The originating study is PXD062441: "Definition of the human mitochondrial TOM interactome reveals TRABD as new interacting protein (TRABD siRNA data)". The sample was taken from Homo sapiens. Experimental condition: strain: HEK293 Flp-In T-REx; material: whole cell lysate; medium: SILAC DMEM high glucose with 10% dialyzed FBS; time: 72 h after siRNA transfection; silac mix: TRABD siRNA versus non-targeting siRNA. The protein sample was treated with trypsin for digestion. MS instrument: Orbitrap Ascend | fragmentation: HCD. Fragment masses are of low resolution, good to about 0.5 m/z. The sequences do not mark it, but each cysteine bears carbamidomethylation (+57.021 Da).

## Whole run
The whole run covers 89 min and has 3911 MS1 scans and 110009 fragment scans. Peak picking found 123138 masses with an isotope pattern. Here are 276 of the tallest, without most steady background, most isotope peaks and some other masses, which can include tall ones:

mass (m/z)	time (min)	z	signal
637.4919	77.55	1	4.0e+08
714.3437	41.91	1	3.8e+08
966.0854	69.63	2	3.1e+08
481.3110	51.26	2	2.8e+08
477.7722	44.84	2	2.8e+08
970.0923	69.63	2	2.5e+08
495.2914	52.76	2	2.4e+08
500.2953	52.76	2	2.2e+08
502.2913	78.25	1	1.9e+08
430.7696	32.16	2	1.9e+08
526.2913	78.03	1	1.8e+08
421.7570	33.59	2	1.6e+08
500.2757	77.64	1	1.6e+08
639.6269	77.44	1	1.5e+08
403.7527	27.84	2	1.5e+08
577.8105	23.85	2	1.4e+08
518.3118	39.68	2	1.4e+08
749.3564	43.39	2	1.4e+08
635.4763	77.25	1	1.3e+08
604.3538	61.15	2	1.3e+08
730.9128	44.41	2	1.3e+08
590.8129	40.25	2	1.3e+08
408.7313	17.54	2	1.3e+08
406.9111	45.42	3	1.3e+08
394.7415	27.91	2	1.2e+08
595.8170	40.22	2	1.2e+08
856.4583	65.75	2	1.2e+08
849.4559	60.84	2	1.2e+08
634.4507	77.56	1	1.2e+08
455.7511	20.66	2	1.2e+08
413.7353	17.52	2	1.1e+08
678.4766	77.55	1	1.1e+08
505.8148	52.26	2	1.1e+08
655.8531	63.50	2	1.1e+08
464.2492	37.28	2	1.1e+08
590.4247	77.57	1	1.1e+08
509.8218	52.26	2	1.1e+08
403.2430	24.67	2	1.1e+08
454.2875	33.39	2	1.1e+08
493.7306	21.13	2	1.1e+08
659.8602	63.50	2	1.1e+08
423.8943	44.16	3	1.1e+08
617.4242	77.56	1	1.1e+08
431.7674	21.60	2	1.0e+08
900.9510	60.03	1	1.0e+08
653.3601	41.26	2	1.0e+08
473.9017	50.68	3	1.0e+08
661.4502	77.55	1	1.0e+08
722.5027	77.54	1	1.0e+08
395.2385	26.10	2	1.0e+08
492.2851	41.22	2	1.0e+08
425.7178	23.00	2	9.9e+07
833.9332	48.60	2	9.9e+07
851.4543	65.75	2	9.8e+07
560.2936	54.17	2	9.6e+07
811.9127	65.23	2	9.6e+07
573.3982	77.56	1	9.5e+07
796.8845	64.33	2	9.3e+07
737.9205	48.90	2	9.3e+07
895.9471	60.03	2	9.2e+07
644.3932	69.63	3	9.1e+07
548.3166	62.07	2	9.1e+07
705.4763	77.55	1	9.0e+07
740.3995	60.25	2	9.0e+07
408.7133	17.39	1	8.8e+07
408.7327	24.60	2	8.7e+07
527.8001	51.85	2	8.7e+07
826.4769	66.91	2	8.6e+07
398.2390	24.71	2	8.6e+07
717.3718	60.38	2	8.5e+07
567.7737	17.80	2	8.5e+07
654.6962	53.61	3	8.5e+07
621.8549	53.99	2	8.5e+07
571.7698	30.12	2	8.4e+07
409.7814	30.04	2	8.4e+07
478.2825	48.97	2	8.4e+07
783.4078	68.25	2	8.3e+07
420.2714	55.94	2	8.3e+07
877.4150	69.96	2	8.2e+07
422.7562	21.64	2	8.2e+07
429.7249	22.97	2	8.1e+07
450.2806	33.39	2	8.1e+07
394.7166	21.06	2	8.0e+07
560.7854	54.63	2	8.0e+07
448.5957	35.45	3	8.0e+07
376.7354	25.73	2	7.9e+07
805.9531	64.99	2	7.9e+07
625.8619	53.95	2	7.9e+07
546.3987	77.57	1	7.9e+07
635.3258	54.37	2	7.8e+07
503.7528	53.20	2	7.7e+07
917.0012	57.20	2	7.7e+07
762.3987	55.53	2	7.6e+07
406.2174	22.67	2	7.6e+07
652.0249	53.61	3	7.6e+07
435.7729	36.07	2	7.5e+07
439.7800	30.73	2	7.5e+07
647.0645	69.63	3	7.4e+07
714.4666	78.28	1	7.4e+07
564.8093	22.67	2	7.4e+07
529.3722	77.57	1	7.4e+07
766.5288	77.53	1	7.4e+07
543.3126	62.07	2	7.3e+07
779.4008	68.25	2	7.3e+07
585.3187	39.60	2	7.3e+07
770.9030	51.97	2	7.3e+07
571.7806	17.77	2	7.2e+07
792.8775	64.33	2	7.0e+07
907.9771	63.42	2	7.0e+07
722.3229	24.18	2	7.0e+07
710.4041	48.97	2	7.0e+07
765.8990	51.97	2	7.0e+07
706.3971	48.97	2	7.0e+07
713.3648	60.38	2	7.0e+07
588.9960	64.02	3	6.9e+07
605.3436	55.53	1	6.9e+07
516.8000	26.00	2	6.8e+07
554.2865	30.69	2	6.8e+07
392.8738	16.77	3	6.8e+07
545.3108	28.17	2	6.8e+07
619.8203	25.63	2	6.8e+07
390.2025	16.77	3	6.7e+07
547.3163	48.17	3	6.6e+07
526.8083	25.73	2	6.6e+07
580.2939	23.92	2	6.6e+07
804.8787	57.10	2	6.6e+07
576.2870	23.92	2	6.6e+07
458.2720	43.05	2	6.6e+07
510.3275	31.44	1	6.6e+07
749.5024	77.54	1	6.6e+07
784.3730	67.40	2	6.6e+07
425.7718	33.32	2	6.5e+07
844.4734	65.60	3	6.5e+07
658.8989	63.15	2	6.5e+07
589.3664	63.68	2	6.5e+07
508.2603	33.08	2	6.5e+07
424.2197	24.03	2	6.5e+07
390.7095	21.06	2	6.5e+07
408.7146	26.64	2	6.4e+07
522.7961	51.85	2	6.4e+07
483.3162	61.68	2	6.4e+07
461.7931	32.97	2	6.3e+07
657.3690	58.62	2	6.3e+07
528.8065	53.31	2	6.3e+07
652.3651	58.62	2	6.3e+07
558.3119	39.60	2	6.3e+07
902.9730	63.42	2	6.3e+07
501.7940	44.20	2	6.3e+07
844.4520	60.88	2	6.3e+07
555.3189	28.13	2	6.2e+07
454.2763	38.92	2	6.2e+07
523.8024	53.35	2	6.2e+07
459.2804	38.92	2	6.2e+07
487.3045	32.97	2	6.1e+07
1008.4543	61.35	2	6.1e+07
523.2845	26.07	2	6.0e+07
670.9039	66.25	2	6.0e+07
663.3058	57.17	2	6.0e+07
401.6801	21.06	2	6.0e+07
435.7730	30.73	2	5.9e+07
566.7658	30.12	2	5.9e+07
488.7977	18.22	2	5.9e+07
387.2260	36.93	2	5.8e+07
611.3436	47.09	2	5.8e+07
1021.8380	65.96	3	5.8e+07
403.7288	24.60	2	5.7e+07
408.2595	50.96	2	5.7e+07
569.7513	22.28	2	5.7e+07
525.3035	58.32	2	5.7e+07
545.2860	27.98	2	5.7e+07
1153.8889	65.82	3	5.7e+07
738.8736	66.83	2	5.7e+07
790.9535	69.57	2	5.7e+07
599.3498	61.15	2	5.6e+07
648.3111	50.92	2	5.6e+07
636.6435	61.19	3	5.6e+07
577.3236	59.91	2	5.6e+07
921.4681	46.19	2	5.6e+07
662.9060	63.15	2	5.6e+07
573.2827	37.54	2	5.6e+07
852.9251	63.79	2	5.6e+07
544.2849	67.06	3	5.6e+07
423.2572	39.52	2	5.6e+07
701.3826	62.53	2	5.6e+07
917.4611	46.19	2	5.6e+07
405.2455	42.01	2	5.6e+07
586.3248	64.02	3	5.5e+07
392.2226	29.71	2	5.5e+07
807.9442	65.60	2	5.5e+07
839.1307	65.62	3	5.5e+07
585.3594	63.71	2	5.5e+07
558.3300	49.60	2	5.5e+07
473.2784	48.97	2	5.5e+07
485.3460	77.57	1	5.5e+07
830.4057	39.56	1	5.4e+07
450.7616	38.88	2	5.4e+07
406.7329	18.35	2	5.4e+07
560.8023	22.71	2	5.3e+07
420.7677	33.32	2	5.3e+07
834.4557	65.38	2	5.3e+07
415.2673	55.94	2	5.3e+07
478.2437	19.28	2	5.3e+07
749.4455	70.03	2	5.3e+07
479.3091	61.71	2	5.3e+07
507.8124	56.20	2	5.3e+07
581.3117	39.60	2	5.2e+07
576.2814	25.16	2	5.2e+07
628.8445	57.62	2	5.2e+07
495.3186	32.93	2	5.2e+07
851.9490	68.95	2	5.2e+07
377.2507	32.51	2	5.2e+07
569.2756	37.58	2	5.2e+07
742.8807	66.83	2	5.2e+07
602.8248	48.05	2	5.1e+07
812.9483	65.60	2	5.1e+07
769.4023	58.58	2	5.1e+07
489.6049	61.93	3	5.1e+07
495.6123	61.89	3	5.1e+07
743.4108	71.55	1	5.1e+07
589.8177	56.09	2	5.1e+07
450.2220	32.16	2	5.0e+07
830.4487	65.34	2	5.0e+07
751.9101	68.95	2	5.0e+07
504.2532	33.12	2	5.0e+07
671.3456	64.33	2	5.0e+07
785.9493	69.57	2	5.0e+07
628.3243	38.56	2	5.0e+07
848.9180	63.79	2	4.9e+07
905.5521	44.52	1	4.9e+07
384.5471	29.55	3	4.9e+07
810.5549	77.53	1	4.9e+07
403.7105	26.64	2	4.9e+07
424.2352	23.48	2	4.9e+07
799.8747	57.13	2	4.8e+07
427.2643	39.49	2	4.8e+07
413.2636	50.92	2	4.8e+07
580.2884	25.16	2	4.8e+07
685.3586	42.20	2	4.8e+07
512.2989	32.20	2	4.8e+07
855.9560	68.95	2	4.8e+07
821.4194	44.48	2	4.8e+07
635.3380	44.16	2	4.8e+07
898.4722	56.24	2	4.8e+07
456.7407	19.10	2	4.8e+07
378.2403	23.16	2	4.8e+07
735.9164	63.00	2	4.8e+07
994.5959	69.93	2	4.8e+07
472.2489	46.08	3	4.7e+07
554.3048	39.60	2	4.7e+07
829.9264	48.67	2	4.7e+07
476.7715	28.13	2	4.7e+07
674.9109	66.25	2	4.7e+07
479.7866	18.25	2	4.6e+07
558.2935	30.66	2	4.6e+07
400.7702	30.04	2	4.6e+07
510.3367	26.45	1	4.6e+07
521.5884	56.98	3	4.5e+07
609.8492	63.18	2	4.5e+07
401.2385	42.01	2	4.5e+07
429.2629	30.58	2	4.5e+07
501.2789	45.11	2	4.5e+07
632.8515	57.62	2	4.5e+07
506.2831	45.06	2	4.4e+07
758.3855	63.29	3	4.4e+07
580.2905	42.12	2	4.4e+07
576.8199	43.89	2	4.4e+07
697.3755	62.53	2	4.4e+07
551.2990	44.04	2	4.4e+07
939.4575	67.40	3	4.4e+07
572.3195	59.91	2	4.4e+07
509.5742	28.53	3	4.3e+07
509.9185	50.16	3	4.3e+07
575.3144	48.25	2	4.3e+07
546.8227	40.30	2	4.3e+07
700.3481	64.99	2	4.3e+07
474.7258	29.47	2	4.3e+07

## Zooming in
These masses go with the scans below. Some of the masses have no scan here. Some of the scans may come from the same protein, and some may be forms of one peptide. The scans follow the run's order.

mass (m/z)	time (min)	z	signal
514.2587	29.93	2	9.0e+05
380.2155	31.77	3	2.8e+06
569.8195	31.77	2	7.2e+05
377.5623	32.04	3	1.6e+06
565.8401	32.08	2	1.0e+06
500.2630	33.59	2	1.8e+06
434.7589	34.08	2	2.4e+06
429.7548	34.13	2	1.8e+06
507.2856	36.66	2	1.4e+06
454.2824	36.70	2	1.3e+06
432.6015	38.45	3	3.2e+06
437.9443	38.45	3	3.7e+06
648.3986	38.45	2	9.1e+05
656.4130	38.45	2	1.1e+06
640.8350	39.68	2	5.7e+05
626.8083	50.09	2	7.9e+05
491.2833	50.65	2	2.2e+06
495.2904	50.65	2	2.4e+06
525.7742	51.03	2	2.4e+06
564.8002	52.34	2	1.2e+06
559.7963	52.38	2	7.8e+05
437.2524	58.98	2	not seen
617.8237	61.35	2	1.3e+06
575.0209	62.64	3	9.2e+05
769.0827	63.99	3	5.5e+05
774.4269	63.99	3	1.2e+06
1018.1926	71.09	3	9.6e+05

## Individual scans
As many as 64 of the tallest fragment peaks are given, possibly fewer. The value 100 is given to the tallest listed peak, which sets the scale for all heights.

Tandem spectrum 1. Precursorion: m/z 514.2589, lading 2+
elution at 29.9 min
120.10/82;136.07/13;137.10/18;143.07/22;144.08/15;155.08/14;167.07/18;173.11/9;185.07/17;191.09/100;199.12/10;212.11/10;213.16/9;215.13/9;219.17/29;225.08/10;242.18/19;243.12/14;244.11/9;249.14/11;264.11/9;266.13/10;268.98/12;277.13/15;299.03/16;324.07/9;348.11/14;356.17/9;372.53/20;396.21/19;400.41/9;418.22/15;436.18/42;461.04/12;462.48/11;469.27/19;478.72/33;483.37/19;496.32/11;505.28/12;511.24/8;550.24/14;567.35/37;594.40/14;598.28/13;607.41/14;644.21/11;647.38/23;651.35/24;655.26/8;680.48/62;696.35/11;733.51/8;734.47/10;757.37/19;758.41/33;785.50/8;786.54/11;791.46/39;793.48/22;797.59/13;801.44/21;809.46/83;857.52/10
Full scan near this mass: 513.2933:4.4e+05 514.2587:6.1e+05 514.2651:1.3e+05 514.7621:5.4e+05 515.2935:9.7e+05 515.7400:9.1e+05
Identified fragments: 155.08: y1 +K(+8.01) | 212.11: y2 +G | 436.18: y4 +HS | 567.35: y5 +M | 680.48: y6 +L | 809.46: y7 +E | 478.72: y8++ +F | 219.17: b2 +AF | 348.11: b3 +E | 191.09: a2 | 505.28: precursor-H2O++ | 120.10: imm F
Candidate: AFELMHSGK(+8.01)
Confidence: confident

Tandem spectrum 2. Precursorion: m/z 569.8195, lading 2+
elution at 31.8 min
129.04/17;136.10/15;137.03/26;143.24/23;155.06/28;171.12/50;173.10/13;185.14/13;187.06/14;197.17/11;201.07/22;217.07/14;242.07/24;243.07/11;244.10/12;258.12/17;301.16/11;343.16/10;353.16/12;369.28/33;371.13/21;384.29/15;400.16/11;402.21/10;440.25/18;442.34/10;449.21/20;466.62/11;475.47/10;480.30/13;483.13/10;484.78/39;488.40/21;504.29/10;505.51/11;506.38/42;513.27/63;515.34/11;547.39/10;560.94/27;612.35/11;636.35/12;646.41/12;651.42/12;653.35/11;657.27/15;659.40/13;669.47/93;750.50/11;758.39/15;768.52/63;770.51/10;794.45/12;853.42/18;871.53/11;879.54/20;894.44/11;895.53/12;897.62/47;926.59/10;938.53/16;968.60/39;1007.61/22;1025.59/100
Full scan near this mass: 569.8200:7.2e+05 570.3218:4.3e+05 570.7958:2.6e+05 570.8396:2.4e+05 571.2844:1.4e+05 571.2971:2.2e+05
Identified fragments: 155.06: y1 +K(+8.01) | 369.28: y3 +TL | 506.38: y4 +H | 669.47: y5 +Y | 768.52: y6 +V | 897.62: y7 +E | 968.60: y8 +A | 484.78: y8++ | 1025.59: y9 +G | 513.27: y9++ | 171.12: b2 +LG | 242.07: b3 +A | 371.13: b4 +E | 770.51: b7 +VYH | 871.53: b8 +T | 651.42: y5-H2O | 750.50: y6-H2O | 879.54: y7-H2O | 1007.61: y9-H2O | 353.16: b4-H2O | 853.42: b8-H2O | 143.24: a2 | 343.16: a4 | 442.34: a5 | 560.94: precursor-H2O++ | 136.10: imm Y
Candidate: LGAEVYHTLK(+8.01)
Confidence: confident

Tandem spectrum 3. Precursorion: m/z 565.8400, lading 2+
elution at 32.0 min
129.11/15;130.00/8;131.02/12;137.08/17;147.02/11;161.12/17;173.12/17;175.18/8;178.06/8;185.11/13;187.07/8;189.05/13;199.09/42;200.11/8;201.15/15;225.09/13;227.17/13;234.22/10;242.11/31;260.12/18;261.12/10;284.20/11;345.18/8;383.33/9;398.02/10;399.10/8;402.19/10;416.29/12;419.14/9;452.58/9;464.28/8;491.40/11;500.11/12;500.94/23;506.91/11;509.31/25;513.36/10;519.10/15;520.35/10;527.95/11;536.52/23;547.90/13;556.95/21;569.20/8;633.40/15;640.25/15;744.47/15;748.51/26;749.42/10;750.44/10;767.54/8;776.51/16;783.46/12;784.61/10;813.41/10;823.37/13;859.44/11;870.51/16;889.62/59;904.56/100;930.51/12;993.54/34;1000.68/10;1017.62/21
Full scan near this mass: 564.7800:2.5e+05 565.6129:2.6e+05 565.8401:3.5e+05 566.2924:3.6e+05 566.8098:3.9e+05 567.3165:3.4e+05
Identified fragments: 520.35: y4 | 633.40: y5 +I | 748.51: y6 +D | 904.56: y8 +GV | 1017.62: y9 +I | 509.31: y9++ | 227.17: b2 +II | 284.20: b3 +G | 383.33: b4 +V | 137.08: y1-H2O | 199.09: a2 | 556.95: precursor-H2O++ | 749.42: y6 isotope
Candidate: IIGVDINK(+8.01)DK(+8.01)
Confidence: confident

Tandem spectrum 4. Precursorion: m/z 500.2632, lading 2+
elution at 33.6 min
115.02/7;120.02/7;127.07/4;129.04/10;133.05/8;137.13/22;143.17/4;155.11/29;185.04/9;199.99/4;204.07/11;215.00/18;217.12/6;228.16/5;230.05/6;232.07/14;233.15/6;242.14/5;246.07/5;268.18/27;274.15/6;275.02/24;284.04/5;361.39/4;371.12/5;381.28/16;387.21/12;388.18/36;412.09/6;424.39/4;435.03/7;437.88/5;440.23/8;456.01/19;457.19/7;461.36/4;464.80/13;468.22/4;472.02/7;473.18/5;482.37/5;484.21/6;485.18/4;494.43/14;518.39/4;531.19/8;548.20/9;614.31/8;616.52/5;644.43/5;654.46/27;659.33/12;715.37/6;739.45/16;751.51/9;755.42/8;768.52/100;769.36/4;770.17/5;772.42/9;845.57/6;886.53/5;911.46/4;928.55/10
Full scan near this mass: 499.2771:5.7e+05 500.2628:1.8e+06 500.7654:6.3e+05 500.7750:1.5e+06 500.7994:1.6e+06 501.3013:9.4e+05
Identified fragments: 155.11: y1 +K(+8.01) | 268.18: y2 +L | 381.28: y3 +L | 494.43: y4 +L | 654.46: y5 +C | 768.52: y6 +N | 928.55: y7 +C | 464.80: y7++ | 232.07: b2 +AC | 845.57: b7 | 137.13: y1-H2O | 751.51: y6-NH3 | 911.46: y7-NH3 | 715.37: b6-NH3 | 204.07: a2 | 769.36: y6 isotope
Candidate: ACNCLLLK(+8.01)
Confidence: confident

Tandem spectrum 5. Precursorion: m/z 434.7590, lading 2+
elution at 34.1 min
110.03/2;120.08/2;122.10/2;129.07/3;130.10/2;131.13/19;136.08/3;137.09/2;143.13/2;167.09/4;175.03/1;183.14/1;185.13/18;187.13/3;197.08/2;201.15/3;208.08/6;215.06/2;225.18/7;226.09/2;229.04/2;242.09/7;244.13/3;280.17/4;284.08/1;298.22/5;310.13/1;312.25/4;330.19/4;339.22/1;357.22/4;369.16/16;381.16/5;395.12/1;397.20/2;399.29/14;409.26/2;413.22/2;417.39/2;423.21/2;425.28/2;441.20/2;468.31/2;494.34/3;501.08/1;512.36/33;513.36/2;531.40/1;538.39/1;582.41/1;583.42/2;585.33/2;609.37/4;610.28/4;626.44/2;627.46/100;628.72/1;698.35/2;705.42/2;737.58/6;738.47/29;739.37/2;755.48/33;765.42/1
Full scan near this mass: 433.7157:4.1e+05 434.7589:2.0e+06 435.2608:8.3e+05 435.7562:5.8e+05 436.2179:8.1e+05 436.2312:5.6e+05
Identified fragments: 185.13: y1 +R(+10.01) | 298.22: y2 +L | 399.29: y3 +T | 512.36: y4 +L | 627.46: y5 +D | 755.48: y6 +Q | 242.09: b2 +LQ | 357.22: b3 +D | 167.09: y1-H2O | 280.17: y2-H2O | 494.34: y4-H2O | 609.37: y5-H2O | 738.47: y6-NH3 | 369.16: y6-H2O++ | 225.18: b2-NH3 | 513.36: y4 isotope | 739.37: y6-NH3 isotope
Candidate: LQDLTLR(+10.01)
Confidence: confident

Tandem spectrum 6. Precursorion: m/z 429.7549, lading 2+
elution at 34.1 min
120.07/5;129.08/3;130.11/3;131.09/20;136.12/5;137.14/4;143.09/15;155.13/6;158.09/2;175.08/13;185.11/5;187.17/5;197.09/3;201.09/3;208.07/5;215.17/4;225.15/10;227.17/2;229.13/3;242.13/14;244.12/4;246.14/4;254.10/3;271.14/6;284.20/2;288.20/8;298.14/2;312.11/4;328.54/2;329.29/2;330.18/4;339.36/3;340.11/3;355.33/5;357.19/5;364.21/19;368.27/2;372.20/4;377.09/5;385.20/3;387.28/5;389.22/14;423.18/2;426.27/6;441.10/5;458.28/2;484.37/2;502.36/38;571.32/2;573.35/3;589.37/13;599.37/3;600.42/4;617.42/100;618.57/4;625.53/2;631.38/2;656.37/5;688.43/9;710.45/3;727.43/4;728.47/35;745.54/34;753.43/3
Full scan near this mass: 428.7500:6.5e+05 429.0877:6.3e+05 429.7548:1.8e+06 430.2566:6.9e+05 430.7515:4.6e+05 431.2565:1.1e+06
Compared with scan 5, this peptide measures about 10.01 Da lighter. The peaks in common include scan 5's b2 and b3. Shifted by that mass: scan 5's y1 to 175.08, y2 to 288.20, y3 to 389.22, y4 to 502.36, y5 to 617.42.
Identified fragments: 175.08: y1 +R | 288.20: y2 +L | 389.22: y3 +T | 502.36: y4 +L | 617.42: y5 +D | 745.54: y6 +Q | 242.13: b2 +LQ | 357.19: b3 +D | 571.32: b5 +LT | 158.09: y1-NH3 | 271.14: y2-NH3 | 372.20: y3-NH3 | 484.37: y4-H2O | 599.37: y5-H2O | 727.43: y6-H2O | 364.21: y6-H2O++ | 225.15: b2-NH3 | 340.11: b3-NH3 | 618.57: y5 isotope
Candidate: LQDLTLR
Confidence: confident

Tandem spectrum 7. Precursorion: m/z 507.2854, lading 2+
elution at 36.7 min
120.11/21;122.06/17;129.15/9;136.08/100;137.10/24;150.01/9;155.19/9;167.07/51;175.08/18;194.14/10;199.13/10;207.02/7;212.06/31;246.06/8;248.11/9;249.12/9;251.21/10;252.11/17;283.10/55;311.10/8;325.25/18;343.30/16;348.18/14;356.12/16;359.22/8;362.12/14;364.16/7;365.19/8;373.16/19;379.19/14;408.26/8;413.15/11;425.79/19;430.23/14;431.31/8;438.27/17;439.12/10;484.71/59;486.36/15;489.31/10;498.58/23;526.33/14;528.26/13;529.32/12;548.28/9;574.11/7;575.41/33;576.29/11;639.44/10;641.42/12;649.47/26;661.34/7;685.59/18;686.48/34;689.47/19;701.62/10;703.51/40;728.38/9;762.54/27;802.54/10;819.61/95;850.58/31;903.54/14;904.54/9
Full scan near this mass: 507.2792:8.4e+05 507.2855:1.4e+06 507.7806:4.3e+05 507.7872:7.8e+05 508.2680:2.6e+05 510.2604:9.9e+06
Identified fragments: 155.19: y1 +K(+8.01) | 212.06: y2 +G | 325.25: y3 +L | 438.27: y4 +L | 575.41: y5 +H | 703.51: y6 +Q | 850.58: y7 +F | 425.79: y7++ | 311.10: b2 +YF | 689.47: b5 +QHL | 802.54: b6 +L | 194.14: y2-H2O | 686.48: y6-NH3 | 283.10: a2 | 548.28: a4 | 661.34: a5 | 498.58: precursor-H2O++ | 120.11: imm F
Candidate: YFQHLLGK(+8.01)
Confidence: confident

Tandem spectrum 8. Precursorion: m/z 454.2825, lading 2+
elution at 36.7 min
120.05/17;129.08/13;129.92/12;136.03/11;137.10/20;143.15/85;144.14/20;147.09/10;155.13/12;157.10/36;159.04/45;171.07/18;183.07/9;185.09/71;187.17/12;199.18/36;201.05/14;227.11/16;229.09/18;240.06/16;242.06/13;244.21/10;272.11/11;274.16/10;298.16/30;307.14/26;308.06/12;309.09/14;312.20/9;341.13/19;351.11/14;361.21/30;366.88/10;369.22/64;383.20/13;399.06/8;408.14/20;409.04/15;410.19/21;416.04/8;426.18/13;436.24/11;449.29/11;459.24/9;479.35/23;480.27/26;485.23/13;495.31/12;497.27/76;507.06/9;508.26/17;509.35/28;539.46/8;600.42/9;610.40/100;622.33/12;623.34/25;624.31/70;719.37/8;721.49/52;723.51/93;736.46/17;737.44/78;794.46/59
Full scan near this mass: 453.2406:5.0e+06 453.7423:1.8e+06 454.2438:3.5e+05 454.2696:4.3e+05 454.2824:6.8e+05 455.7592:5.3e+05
Identified fragments: 272.11: y2 +SR(+10.01) | 369.22: y3 +P | 497.27: y4 +Q | 610.40: y5 +I | 723.51: y6 +L | 794.46: y7 +A | 298.16: b3 +LAL | 539.46: b5 +IQ | 480.27: y4-NH3 | 157.10: a2 | 185.09: y1 or b2
Candidate: LALIQPSR(+10.01)
Confidence: confident

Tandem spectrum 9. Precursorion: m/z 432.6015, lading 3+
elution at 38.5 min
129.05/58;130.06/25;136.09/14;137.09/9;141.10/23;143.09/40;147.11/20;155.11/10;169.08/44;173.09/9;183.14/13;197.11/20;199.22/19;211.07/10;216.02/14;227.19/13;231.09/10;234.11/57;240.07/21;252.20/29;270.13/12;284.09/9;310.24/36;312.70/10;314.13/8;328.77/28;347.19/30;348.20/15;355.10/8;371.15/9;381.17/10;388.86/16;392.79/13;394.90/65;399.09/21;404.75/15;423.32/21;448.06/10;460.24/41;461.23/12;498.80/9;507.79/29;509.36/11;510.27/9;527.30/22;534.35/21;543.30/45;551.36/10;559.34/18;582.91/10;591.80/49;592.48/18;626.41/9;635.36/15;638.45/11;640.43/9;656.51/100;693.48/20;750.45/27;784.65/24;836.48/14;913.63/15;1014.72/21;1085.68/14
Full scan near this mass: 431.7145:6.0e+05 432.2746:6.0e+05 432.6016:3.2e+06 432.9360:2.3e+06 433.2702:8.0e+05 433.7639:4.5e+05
Identified fragments: 147.11: y1 +K | 234.11: y2 +S | 347.19: y3 +L | 460.24: y4 +L | 559.34: y5 +V | 656.51: y6 +P | 328.77: y6++ | 784.65: y7 +K | 392.79: y7++ | 913.63: y8 +E | 1014.72: y9 +T | 507.79: y9++ | 1085.68: y10 +A | 543.30: y10++ | 591.80: y11++ +P | 394.90: y11+++ | 211.07: b2 +LP | 640.43: b6 | 836.48: b8 +PV | 129.05: y1-H2O | 183.14: a2 | 461.23: y4 isotope
Candidate: LPATEKPVLLSK
Confidence: confident

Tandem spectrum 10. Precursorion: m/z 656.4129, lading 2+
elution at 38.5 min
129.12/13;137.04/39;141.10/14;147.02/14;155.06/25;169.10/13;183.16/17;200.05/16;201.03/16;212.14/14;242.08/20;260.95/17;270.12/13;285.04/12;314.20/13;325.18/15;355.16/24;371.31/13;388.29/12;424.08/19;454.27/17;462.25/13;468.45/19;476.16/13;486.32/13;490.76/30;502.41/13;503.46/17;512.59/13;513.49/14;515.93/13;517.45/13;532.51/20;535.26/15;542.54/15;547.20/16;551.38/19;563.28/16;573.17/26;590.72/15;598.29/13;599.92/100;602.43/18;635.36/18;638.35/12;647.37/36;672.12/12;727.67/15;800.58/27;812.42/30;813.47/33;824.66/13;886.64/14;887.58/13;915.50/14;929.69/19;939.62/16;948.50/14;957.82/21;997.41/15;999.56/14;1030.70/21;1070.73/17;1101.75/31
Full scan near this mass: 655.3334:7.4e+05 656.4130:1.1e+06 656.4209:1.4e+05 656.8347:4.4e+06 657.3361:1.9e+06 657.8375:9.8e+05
Relative to scan 9, this peptide measures about 16.03 Da heavier. Shifted by that mass, divided by the ion's charge: that scan's y7 to 800.58, y8 to 929.69, y9 to 1030.70, y9++ to 515.93, y10 to 1101.75.
Identified fragments: 155.06: y1 +K(+8.01) | 242.08: y2 +S | 468.45: y4 +LL | 800.58: y7 +K(+8.01)PV | 929.69: y8 +E | 1030.70: y9 +T | 515.93: y9++ | 1101.75: y10 +A | 551.38: y10++ | 599.92: y11++ +P | 957.82: b9 | 1070.73: b10 +L | 137.04: y1-H2O | 939.62: b9-H2O | 183.16: a2 | 355.16: y3 or a4 | 647.37: precursor-H2O++
Candidate: LPATEK(+8.01)PVLLSK(+8.01)
Confidence: confident

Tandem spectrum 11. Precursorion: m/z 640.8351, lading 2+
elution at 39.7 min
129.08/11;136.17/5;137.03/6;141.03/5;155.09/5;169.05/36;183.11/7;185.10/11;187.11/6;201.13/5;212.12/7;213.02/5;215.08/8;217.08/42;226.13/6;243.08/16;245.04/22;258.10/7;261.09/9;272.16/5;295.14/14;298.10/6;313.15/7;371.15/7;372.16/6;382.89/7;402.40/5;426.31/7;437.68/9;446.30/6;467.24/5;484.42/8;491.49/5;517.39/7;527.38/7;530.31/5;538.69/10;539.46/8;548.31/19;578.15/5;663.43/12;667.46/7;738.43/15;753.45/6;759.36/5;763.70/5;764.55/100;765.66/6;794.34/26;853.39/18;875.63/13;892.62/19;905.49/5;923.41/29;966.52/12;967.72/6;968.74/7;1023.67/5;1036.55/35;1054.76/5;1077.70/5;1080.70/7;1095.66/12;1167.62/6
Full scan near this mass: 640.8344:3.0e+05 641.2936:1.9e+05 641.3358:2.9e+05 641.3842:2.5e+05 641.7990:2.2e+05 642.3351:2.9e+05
Identified fragments: 185.10: y1 +R(+10.01) | 298.10: y2 +I | 426.31: y3 +Q | 667.46: y5 +QL | 764.55: y6 +P | 382.89: y6++ | 892.62: y7 +Q | 1023.67: y8 +M | 1080.70: y9 +G | 201.13: b2 +EA | 258.10: b3 +G | 517.39: b5 +MQ | 875.63: y7-NH3 | 183.11: b2-H2O | 371.15: b4-H2O | 966.52: b9-NH3 | 765.66: y6 isotope | 967.72: b9-NH3 isotope
Candidate: EAGMQPQLQIR(+10.01)
Confidence: confident

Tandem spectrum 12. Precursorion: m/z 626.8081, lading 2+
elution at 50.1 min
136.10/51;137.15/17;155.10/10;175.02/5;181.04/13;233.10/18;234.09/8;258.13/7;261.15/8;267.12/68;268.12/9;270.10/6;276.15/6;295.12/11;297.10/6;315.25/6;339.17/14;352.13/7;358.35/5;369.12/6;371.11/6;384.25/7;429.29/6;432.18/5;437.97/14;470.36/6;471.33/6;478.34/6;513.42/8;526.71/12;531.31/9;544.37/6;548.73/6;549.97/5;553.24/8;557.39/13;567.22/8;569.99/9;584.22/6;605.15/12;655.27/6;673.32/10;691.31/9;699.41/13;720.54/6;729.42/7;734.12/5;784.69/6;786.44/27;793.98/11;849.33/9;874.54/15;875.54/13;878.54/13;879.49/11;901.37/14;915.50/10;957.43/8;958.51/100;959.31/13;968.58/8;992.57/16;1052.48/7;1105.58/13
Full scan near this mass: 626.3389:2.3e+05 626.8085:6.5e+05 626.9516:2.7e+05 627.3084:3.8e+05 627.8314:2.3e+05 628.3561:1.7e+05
Identified fragments: 155.10: y1 +K(+8.01) | 339.17: y3 +AI | 470.36: y4 +M | 557.39: y5 +S | 699.41: y7 +AA | 786.44: y8 +S | 901.37: y9 +D | 958.51: y10 +G | 1105.58: y11 +F | 553.24: y11++ | 295.12: b2 +FF | 352.13: b3 +G | 267.12: a2 | 957.43: a10
Candidate: FFGDSAASMAIK(+8.01)
Confidence: confident

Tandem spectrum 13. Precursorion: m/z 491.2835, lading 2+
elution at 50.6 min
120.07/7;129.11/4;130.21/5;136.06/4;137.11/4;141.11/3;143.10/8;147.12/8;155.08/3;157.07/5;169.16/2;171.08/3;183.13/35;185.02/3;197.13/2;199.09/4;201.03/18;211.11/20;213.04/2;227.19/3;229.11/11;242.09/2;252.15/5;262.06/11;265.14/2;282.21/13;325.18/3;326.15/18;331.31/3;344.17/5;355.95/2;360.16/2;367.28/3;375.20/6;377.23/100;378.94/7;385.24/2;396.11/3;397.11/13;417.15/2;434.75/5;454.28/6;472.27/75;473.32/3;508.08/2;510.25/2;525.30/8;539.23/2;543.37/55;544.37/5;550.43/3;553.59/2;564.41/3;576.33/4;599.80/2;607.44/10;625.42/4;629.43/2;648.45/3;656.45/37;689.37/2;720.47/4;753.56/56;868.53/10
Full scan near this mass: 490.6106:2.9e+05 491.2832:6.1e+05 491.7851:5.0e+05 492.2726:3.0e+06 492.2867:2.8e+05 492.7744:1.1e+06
Identified fragments: 147.12: y1 +K | 262.06: y2 +D | 375.20: y3 +L | 472.27: y4 +P | 543.37: y5 +A | 656.45: y6 +L | 753.56: y7 +P | 377.23: y7++ | 868.53: y8 +D | 434.75: y8++ | 229.11: b2 +ID | 326.15: b3 +P | 510.25: b5 +LA | 607.44: b6 +P | 720.47: b7 +L | 129.11: y1-H2O | 454.28: y4-H2O | 525.30: y5-H2O | 211.11: b2-H2O | 201.03: a2 | 473.32: y4 isotope | 544.37: y5 isotope
Candidate: IDPLAPLDK
Confidence: confident

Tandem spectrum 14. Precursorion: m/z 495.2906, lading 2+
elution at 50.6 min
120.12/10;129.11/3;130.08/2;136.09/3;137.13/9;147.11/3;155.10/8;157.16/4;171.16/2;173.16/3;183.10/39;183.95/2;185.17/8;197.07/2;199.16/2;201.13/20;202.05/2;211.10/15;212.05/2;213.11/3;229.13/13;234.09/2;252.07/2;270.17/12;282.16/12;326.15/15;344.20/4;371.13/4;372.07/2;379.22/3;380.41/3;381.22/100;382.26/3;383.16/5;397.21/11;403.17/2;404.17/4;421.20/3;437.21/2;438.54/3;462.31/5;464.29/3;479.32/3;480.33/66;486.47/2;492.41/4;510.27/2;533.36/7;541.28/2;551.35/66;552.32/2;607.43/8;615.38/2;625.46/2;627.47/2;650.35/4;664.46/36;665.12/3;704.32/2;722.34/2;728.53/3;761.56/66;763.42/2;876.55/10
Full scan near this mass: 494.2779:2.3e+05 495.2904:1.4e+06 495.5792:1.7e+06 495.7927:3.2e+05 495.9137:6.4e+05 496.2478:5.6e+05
Against scan 13, the neutral mass is about 8.01 Da heavier. Shared peaks include scan 13's b2, b3, b5 and b6. Moved by the same mass: scan 13's y1 to 155.10, y2 to 270.17, y3 to 383.16, y4 to 480.33, y5 to 551.35.
Identified fragments: 155.10: y1 +K(+8.01) | 270.17: y2 +D | 383.16: y3 +L | 480.33: y4 +P | 551.35: y5 +A | 664.46: y6 +L | 761.56: y7 +P | 381.22: y7++ | 876.55: y8 +D | 229.13: b2 +ID | 326.15: b3 +P | 510.27: b5 +LA | 607.43: b6 +P | 137.13: y1-H2O | 252.07: y2-H2O | 462.31: y4-H2O | 533.36: y5-H2O | 211.10: b2-H2O | 421.20: b4-H2O | 201.13: a2 | 552.32: y5 isotope
Candidate: IDPLAPLDK(+8.01)
Confidence: confident

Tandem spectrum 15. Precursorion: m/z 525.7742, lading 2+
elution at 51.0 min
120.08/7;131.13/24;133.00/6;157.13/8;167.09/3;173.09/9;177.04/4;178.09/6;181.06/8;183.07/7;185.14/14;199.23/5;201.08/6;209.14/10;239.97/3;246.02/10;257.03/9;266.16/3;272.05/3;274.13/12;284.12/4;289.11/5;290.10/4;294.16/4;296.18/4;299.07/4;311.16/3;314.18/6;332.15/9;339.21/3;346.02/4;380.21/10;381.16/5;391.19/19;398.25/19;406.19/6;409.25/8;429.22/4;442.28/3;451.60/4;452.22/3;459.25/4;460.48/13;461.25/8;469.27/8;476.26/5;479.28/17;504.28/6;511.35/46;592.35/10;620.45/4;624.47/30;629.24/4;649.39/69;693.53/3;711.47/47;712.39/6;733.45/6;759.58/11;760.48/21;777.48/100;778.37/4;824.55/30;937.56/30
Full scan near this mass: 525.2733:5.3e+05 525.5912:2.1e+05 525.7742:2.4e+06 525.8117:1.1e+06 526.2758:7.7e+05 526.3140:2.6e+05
Identified fragments: 185.14: y1 +R(+10.01) | 332.15: y2 +F | 479.28: y3 +F | 592.35: y4 +L | 649.39: y5 +G | 777.48: y6 +Q | 937.56: y7 +C | 469.27: y7++ | 274.13: b2 +LC | 459.25: b4 +QG | 167.09: y1-H2O | 314.18: y2-H2O | 760.48: y6-NH3 | 442.28: b4-NH3 | 246.02: a2 | 120.08: imm F | 778.37: y6 isotope
Candidate: LCQGLFFR(+10.01)
Confidence: confident

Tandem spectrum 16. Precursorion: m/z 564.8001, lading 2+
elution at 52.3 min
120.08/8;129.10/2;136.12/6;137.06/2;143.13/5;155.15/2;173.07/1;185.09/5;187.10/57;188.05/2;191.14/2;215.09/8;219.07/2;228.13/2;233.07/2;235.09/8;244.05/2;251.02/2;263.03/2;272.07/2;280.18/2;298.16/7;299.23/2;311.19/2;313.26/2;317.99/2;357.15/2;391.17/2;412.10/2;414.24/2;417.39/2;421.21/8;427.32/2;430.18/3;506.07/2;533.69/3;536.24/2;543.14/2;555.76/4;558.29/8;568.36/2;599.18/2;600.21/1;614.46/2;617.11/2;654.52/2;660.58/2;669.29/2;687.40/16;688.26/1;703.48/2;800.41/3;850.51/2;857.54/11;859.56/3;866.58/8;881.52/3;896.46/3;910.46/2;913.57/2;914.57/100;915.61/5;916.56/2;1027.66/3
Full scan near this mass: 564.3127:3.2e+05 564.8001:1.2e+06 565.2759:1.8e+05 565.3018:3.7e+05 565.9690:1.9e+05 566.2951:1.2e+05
Identified fragments: 185.09: y1 +R(+10.01) | 298.16: y2 +L | 427.32: y3 +E | 558.29: y4 +M | 687.40: y5 +E | 800.41: y6 +L | 857.54: y7 +G | 914.57: y8 +G | 1027.66: y9 +L | 215.09: b2 +TL | 669.29: y5-H2O | 896.46: y8-H2O | 311.19: b4-H2O | 187.10: a2 | 555.76: precursor-H2O++ | 688.26: y5 isotope | 915.61: y8 isotope
Candidate: TLGGLEMELR(+10.01)
Confidence: confident

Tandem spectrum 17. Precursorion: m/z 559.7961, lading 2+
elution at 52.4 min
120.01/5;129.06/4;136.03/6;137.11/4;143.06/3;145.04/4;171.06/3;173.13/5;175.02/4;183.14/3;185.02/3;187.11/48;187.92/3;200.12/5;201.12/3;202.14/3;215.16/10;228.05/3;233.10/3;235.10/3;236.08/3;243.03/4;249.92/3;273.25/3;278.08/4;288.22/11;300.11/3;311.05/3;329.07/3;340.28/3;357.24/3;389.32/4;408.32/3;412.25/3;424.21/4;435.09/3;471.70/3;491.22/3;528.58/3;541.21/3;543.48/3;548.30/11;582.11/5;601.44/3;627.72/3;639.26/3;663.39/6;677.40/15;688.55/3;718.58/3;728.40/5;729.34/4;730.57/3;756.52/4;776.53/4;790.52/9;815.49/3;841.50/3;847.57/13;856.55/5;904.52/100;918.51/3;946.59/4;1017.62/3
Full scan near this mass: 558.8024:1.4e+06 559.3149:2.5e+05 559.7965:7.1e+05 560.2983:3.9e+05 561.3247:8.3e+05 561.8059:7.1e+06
Relative to scan 16, this peptide measures about 10.01 Da lighter. Recurring here: scan 16's b2. Moved by the same mass: scan 16's y2 to 288.22, y4 to 548.30, y5 to 677.40, y6 to 790.52, y7 to 847.57.
Identified fragments: 288.22: y2 +LR | 548.30: y4 +ME | 677.40: y5 +E | 790.52: y6 +L | 847.57: y7 +G | 904.52: y8 +G | 1017.62: y9 +L | 215.16: b2 +TL | 187.11: a2
Candidate: TLGGLEMELR
Confidence: confident

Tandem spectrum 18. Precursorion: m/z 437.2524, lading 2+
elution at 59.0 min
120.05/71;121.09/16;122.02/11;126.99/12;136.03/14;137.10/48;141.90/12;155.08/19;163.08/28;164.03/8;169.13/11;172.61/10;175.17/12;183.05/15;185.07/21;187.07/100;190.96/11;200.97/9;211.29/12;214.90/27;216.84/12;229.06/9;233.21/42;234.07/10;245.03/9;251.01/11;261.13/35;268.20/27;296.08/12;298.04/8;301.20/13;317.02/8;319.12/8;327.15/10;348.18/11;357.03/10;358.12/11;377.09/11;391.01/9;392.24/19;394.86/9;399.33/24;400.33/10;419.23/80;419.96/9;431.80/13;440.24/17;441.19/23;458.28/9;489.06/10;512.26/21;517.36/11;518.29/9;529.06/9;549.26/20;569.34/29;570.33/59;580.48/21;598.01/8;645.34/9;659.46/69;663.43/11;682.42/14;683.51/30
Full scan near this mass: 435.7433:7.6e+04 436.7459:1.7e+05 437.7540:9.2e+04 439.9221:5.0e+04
Identified fragments: 155.08: y1 +K(+8.01) | 268.20: y2 +L | 399.33: y3 +M | 512.26: y4 +L | 659.46: y5 +F | 214.90: b2 +DV | 137.10: y1-H2O | 187.07: a2 | 120.05: imm F
Candidate: DVFLMLK(+8.01)
Confidence: confident

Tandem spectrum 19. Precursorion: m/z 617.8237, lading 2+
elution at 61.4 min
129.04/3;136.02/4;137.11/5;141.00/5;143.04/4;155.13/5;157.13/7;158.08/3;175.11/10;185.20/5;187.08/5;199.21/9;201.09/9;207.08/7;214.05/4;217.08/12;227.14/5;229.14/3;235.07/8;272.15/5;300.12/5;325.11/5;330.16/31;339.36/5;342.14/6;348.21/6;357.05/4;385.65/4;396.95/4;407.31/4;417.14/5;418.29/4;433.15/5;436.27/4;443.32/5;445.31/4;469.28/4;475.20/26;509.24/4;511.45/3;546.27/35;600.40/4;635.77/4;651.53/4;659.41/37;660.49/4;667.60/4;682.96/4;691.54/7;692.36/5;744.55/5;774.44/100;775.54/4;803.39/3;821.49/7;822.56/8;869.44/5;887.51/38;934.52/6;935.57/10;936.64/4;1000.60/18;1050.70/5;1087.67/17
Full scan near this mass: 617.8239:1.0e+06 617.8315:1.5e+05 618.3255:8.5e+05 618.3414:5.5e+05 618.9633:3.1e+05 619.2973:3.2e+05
Identified fragments: 175.11: y1 +R | 475.20: y4 +GNE | 546.27: y5 +A | 659.41: y6 +L | 774.44: y7 +D | 887.51: y8 +I | 1000.60: y9 +L | 1087.67: y10 +S | 235.07: b2 +FS | 348.21: b3 +L | 157.13: y1-H2O | 869.44: y8-H2O | 217.08: b2-H2O | 443.32: b4-H2O | 207.08: a2 | 330.16: y6++ or b3-H2O | 660.49: y6 isotope | 775.54: y7 isotope
Candidate: FSLIDLAGNER
Confidence: confident

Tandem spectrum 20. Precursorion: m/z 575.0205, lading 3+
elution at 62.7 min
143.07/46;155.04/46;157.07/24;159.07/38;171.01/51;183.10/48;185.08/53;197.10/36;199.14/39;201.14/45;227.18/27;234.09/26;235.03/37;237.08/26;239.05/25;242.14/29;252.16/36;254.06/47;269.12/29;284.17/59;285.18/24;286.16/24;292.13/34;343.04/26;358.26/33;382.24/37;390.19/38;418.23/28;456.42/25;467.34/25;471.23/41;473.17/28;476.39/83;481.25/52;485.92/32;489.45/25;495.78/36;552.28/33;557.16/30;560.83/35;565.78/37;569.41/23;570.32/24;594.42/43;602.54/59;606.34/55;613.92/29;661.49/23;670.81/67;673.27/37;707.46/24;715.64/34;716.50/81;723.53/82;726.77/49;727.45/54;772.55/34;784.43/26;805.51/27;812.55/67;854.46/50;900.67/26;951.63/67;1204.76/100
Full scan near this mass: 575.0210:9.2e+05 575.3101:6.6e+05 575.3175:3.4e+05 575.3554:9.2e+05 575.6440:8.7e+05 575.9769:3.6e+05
Identified fragments: 155.04: y1 +K(+8.01) | 269.12: y2 +N | 382.24: y3 +L | 481.25: y4 +V | 594.42: y5 +I | 723.53: y6 +E | 854.46: y7 +M | 951.63: y8 +P | 476.39: y8++ | 1204.76: y11 +PGV | 670.81: y12++ +K(+8.01) | 812.55: y15++ +AIV | 171.01: b2 +VA | 284.17: b3 +I | 673.27: b7 | 772.55: b8 +V | 565.78: b11++ +PME | 467.34: y8-H2O++ | 143.07: a2 | 569.41: precursor-H2O+++
Candidate: VAIVK(+8.01)PGVPMEIVLNK(+8.01)
Confidence: confident

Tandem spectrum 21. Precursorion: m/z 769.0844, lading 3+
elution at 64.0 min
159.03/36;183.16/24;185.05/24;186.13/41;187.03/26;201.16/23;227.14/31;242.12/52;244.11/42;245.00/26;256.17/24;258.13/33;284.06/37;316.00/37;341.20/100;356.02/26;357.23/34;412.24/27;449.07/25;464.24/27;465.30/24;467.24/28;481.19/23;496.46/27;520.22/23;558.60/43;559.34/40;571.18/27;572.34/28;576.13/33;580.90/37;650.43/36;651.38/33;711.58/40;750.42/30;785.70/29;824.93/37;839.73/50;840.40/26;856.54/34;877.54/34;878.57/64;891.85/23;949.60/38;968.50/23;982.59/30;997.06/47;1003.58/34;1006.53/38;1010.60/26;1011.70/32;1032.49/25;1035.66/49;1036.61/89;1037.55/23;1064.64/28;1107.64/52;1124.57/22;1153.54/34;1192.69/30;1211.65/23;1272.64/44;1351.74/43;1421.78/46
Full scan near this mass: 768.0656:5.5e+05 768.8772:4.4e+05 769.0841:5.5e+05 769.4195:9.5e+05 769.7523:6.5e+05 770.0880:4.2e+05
Identified fragments: 244.11: y2 +PK | 341.20: y3 +P | 412.24: y4 +A | 256.17: y5++ +V | 1011.70: y9 | 1124.57: y10 +I | 1211.65: y11 +S | 1421.78: y13 +PL | 711.58: y13++ | 839.73: y16++ +AGK | 997.06: y18++ +WE | 1032.49: y19++ +A | 242.12: b3 +AAV | 481.19: b5-H2O | 159.03: imm W
Candidate: AAVAWEAGKPLSIEEIEVAPPK
Confidence: confident

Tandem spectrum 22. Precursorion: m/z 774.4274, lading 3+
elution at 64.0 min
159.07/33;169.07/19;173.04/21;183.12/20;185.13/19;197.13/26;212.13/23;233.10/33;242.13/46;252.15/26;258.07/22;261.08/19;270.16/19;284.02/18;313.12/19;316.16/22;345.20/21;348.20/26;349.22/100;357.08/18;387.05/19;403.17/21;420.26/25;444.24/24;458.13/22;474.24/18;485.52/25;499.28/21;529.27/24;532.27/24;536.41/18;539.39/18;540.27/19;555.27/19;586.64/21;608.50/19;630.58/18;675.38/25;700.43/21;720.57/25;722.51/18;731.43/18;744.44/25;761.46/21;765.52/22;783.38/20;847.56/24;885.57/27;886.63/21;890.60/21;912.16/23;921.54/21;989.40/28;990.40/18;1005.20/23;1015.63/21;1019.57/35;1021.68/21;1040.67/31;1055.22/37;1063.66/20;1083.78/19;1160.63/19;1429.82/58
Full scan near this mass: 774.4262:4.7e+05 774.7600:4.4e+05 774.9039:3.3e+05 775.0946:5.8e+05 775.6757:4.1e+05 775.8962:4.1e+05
Compared with scan 21, the neutral mass is about 16.03 Da heavier. Shared peaks include that scan's b3. Shifted by that mass, divided by the ion's charge: that scan's y16++ to 847.56, y18++ to 1005.20, y19++ to 1040.67.
Identified fragments: 252.15: y2 +PK(+8.01) | 349.22: y3 +P | 420.26: y4 +A | 761.46: y7 +IEV | 890.60: y8 +E | 1019.57: y9 +E | 1429.82: y13 | 783.38: y14++ +K(+8.01) | 847.56: y16++ +AG | 912.16: y17++ +E | 608.50: y17+++ | 1005.20: y18++ +W | 1040.67: y19++ +A | 242.13: b3 +AAV | 313.12: b4 +A | 499.28: b5 +W | 989.40: b10 | 744.44: y7-NH3 | 159.07: imm W | 990.40: b10 isotope
Candidate: AAVAWEAGK(+8.01)PLSIEEIEVAPPK(+8.01)
Confidence: confident

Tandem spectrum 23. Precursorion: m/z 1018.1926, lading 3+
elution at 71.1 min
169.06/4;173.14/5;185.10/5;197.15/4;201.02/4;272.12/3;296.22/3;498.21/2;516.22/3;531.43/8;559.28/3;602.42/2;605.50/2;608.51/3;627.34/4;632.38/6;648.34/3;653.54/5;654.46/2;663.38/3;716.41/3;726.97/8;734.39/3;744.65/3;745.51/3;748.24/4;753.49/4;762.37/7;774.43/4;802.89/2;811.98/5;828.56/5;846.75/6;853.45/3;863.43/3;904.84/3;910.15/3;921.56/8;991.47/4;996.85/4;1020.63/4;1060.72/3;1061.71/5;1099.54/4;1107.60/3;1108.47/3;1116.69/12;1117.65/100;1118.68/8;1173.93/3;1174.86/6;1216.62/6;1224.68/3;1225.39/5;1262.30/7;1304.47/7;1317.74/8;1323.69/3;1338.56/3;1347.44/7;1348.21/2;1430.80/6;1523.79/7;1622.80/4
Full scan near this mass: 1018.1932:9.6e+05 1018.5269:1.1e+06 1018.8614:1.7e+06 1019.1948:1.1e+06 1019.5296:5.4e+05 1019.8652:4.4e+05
Identified fragments: 185.10: y1 +R(+10.01) | 627.34: y5 | 774.43: y6 +F | 921.56: y7 +F | 1020.63: y8 +V | 1117.65: y9 +P | 1216.62: y10 +V | 1317.74: y11 +T | 1430.80: y12 +I | 272.12: b3 +SLA | 516.22: b5 +ED | 663.38: b6 +F | 734.39: b7 +A | 863.43: b8 +E | 991.47: b9 +Q | 726.97: b13++ | 1523.79: b14 +A | 762.37: b14++ | 1622.80: b15 +V | 811.98: b15++ | 296.22: y2-H2O | 1099.54: y9-H2O | 498.21: b5-H2O | 173.14: a2 | 1118.68: y9 isotope
Candidate: SLAEDFAEQPIK(+8.01)DAVITVPVFFNQAER(+10.01)
Confidence: confident

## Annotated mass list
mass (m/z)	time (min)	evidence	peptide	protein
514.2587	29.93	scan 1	AFELMHSGK(+8.01)	ADH5
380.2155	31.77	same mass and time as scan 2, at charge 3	LGAEVYHTLK(+8.01)	ENO2
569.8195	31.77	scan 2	LGAEVYHTLK(+8.01)	ENO2
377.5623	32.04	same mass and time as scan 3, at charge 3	IIGVDINK(+8.01)DK(+8.01)	ADH5
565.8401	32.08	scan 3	IIGVDINK(+8.01)DK(+8.01)	ADH5
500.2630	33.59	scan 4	ACNCLLLK(+8.01)	ENO2 (or a close relative)
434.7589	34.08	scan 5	LQDLTLR(+10.01)	HYOU1 (or a close relative)
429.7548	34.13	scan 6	LQDLTLR	HYOU1 (or a close relative)
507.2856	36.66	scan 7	YFQHLLGK(+8.01)	HYOU1
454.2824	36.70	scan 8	LALIQPSR(+10.01)	PSPH
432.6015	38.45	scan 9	LPATEKPVLLSK	HYOU1
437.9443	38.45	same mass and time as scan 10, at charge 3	LPATEK(+8.01)PVLLSK(+8.01)	HYOU1
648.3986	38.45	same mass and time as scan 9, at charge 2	LPATEKPVLLSK	HYOU1
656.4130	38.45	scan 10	LPATEK(+8.01)PVLLSK(+8.01)	HYOU1
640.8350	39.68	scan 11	EAGMQPQLQIR(+10.01)	HYOU1
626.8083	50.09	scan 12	FFGDSAASMAIK(+8.01)	HYOU1
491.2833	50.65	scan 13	IDPLAPLDK	ADH5
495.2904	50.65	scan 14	IDPLAPLDK(+8.01)	ADH5
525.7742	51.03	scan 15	LCQGLFFR(+10.01)	HYOU1
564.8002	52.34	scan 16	TLGGLEMELR(+10.01)	HYOU1
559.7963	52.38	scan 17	TLGGLEMELR	HYOU1
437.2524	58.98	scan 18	DVFLMLK(+8.01)	KIF2A
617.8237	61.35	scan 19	FSLIDLAGNER	KIF2A
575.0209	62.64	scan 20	VAIVK(+8.01)PGVPMEIVLNK(+8.01)	HYOU1
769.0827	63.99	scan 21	AAVAWEAGKPLSIEEIEVAPPK	ADH5
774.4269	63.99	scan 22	AAVAWEAGK(+8.01)PLSIEEIEVAPPK(+8.01)	ADH5
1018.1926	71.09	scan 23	SLAEDFAEQPIK(+8.01)DAVITVPVFFNQAER(+10.01)	HYOU1

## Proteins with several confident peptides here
- Scans 1, 3, 13, 14, 21 and 22: 4 peptides of Alcohol dehydrogenase class-3 (ADH5, P11766). These scans cover residues 10-31, 160-168, 219-228 and 358-366 of its 374 residues.
- Scans 2 and 4: 2 peptides of Gamma-enolase (ENO2, P09104). These scans cover residues 184-193 and 336-343 of its 434 residues. 1 of the peptides could also come from a close relative.
- Scans 5, 6, 7, 9, 10, 11, 12, 15, 16, 17, 20 and 23: 9 peptides of Hypoxia up-regulated protein 1 (HYOU1, Q9Y4L1). These scans cover residues 47-62, 80-91, 99-106, 159-185, 252-262, 269-278, 723-729, 804-811 and 878-889 of its 999 residues. 1 of the peptides could also come from a close relative.
- Scans 18 and 19: 2 peptides of Kinesin-like protein KIF2A (KIF2A, O00139). These scans cover residues 345-351 and 453-463 of its 706 residues.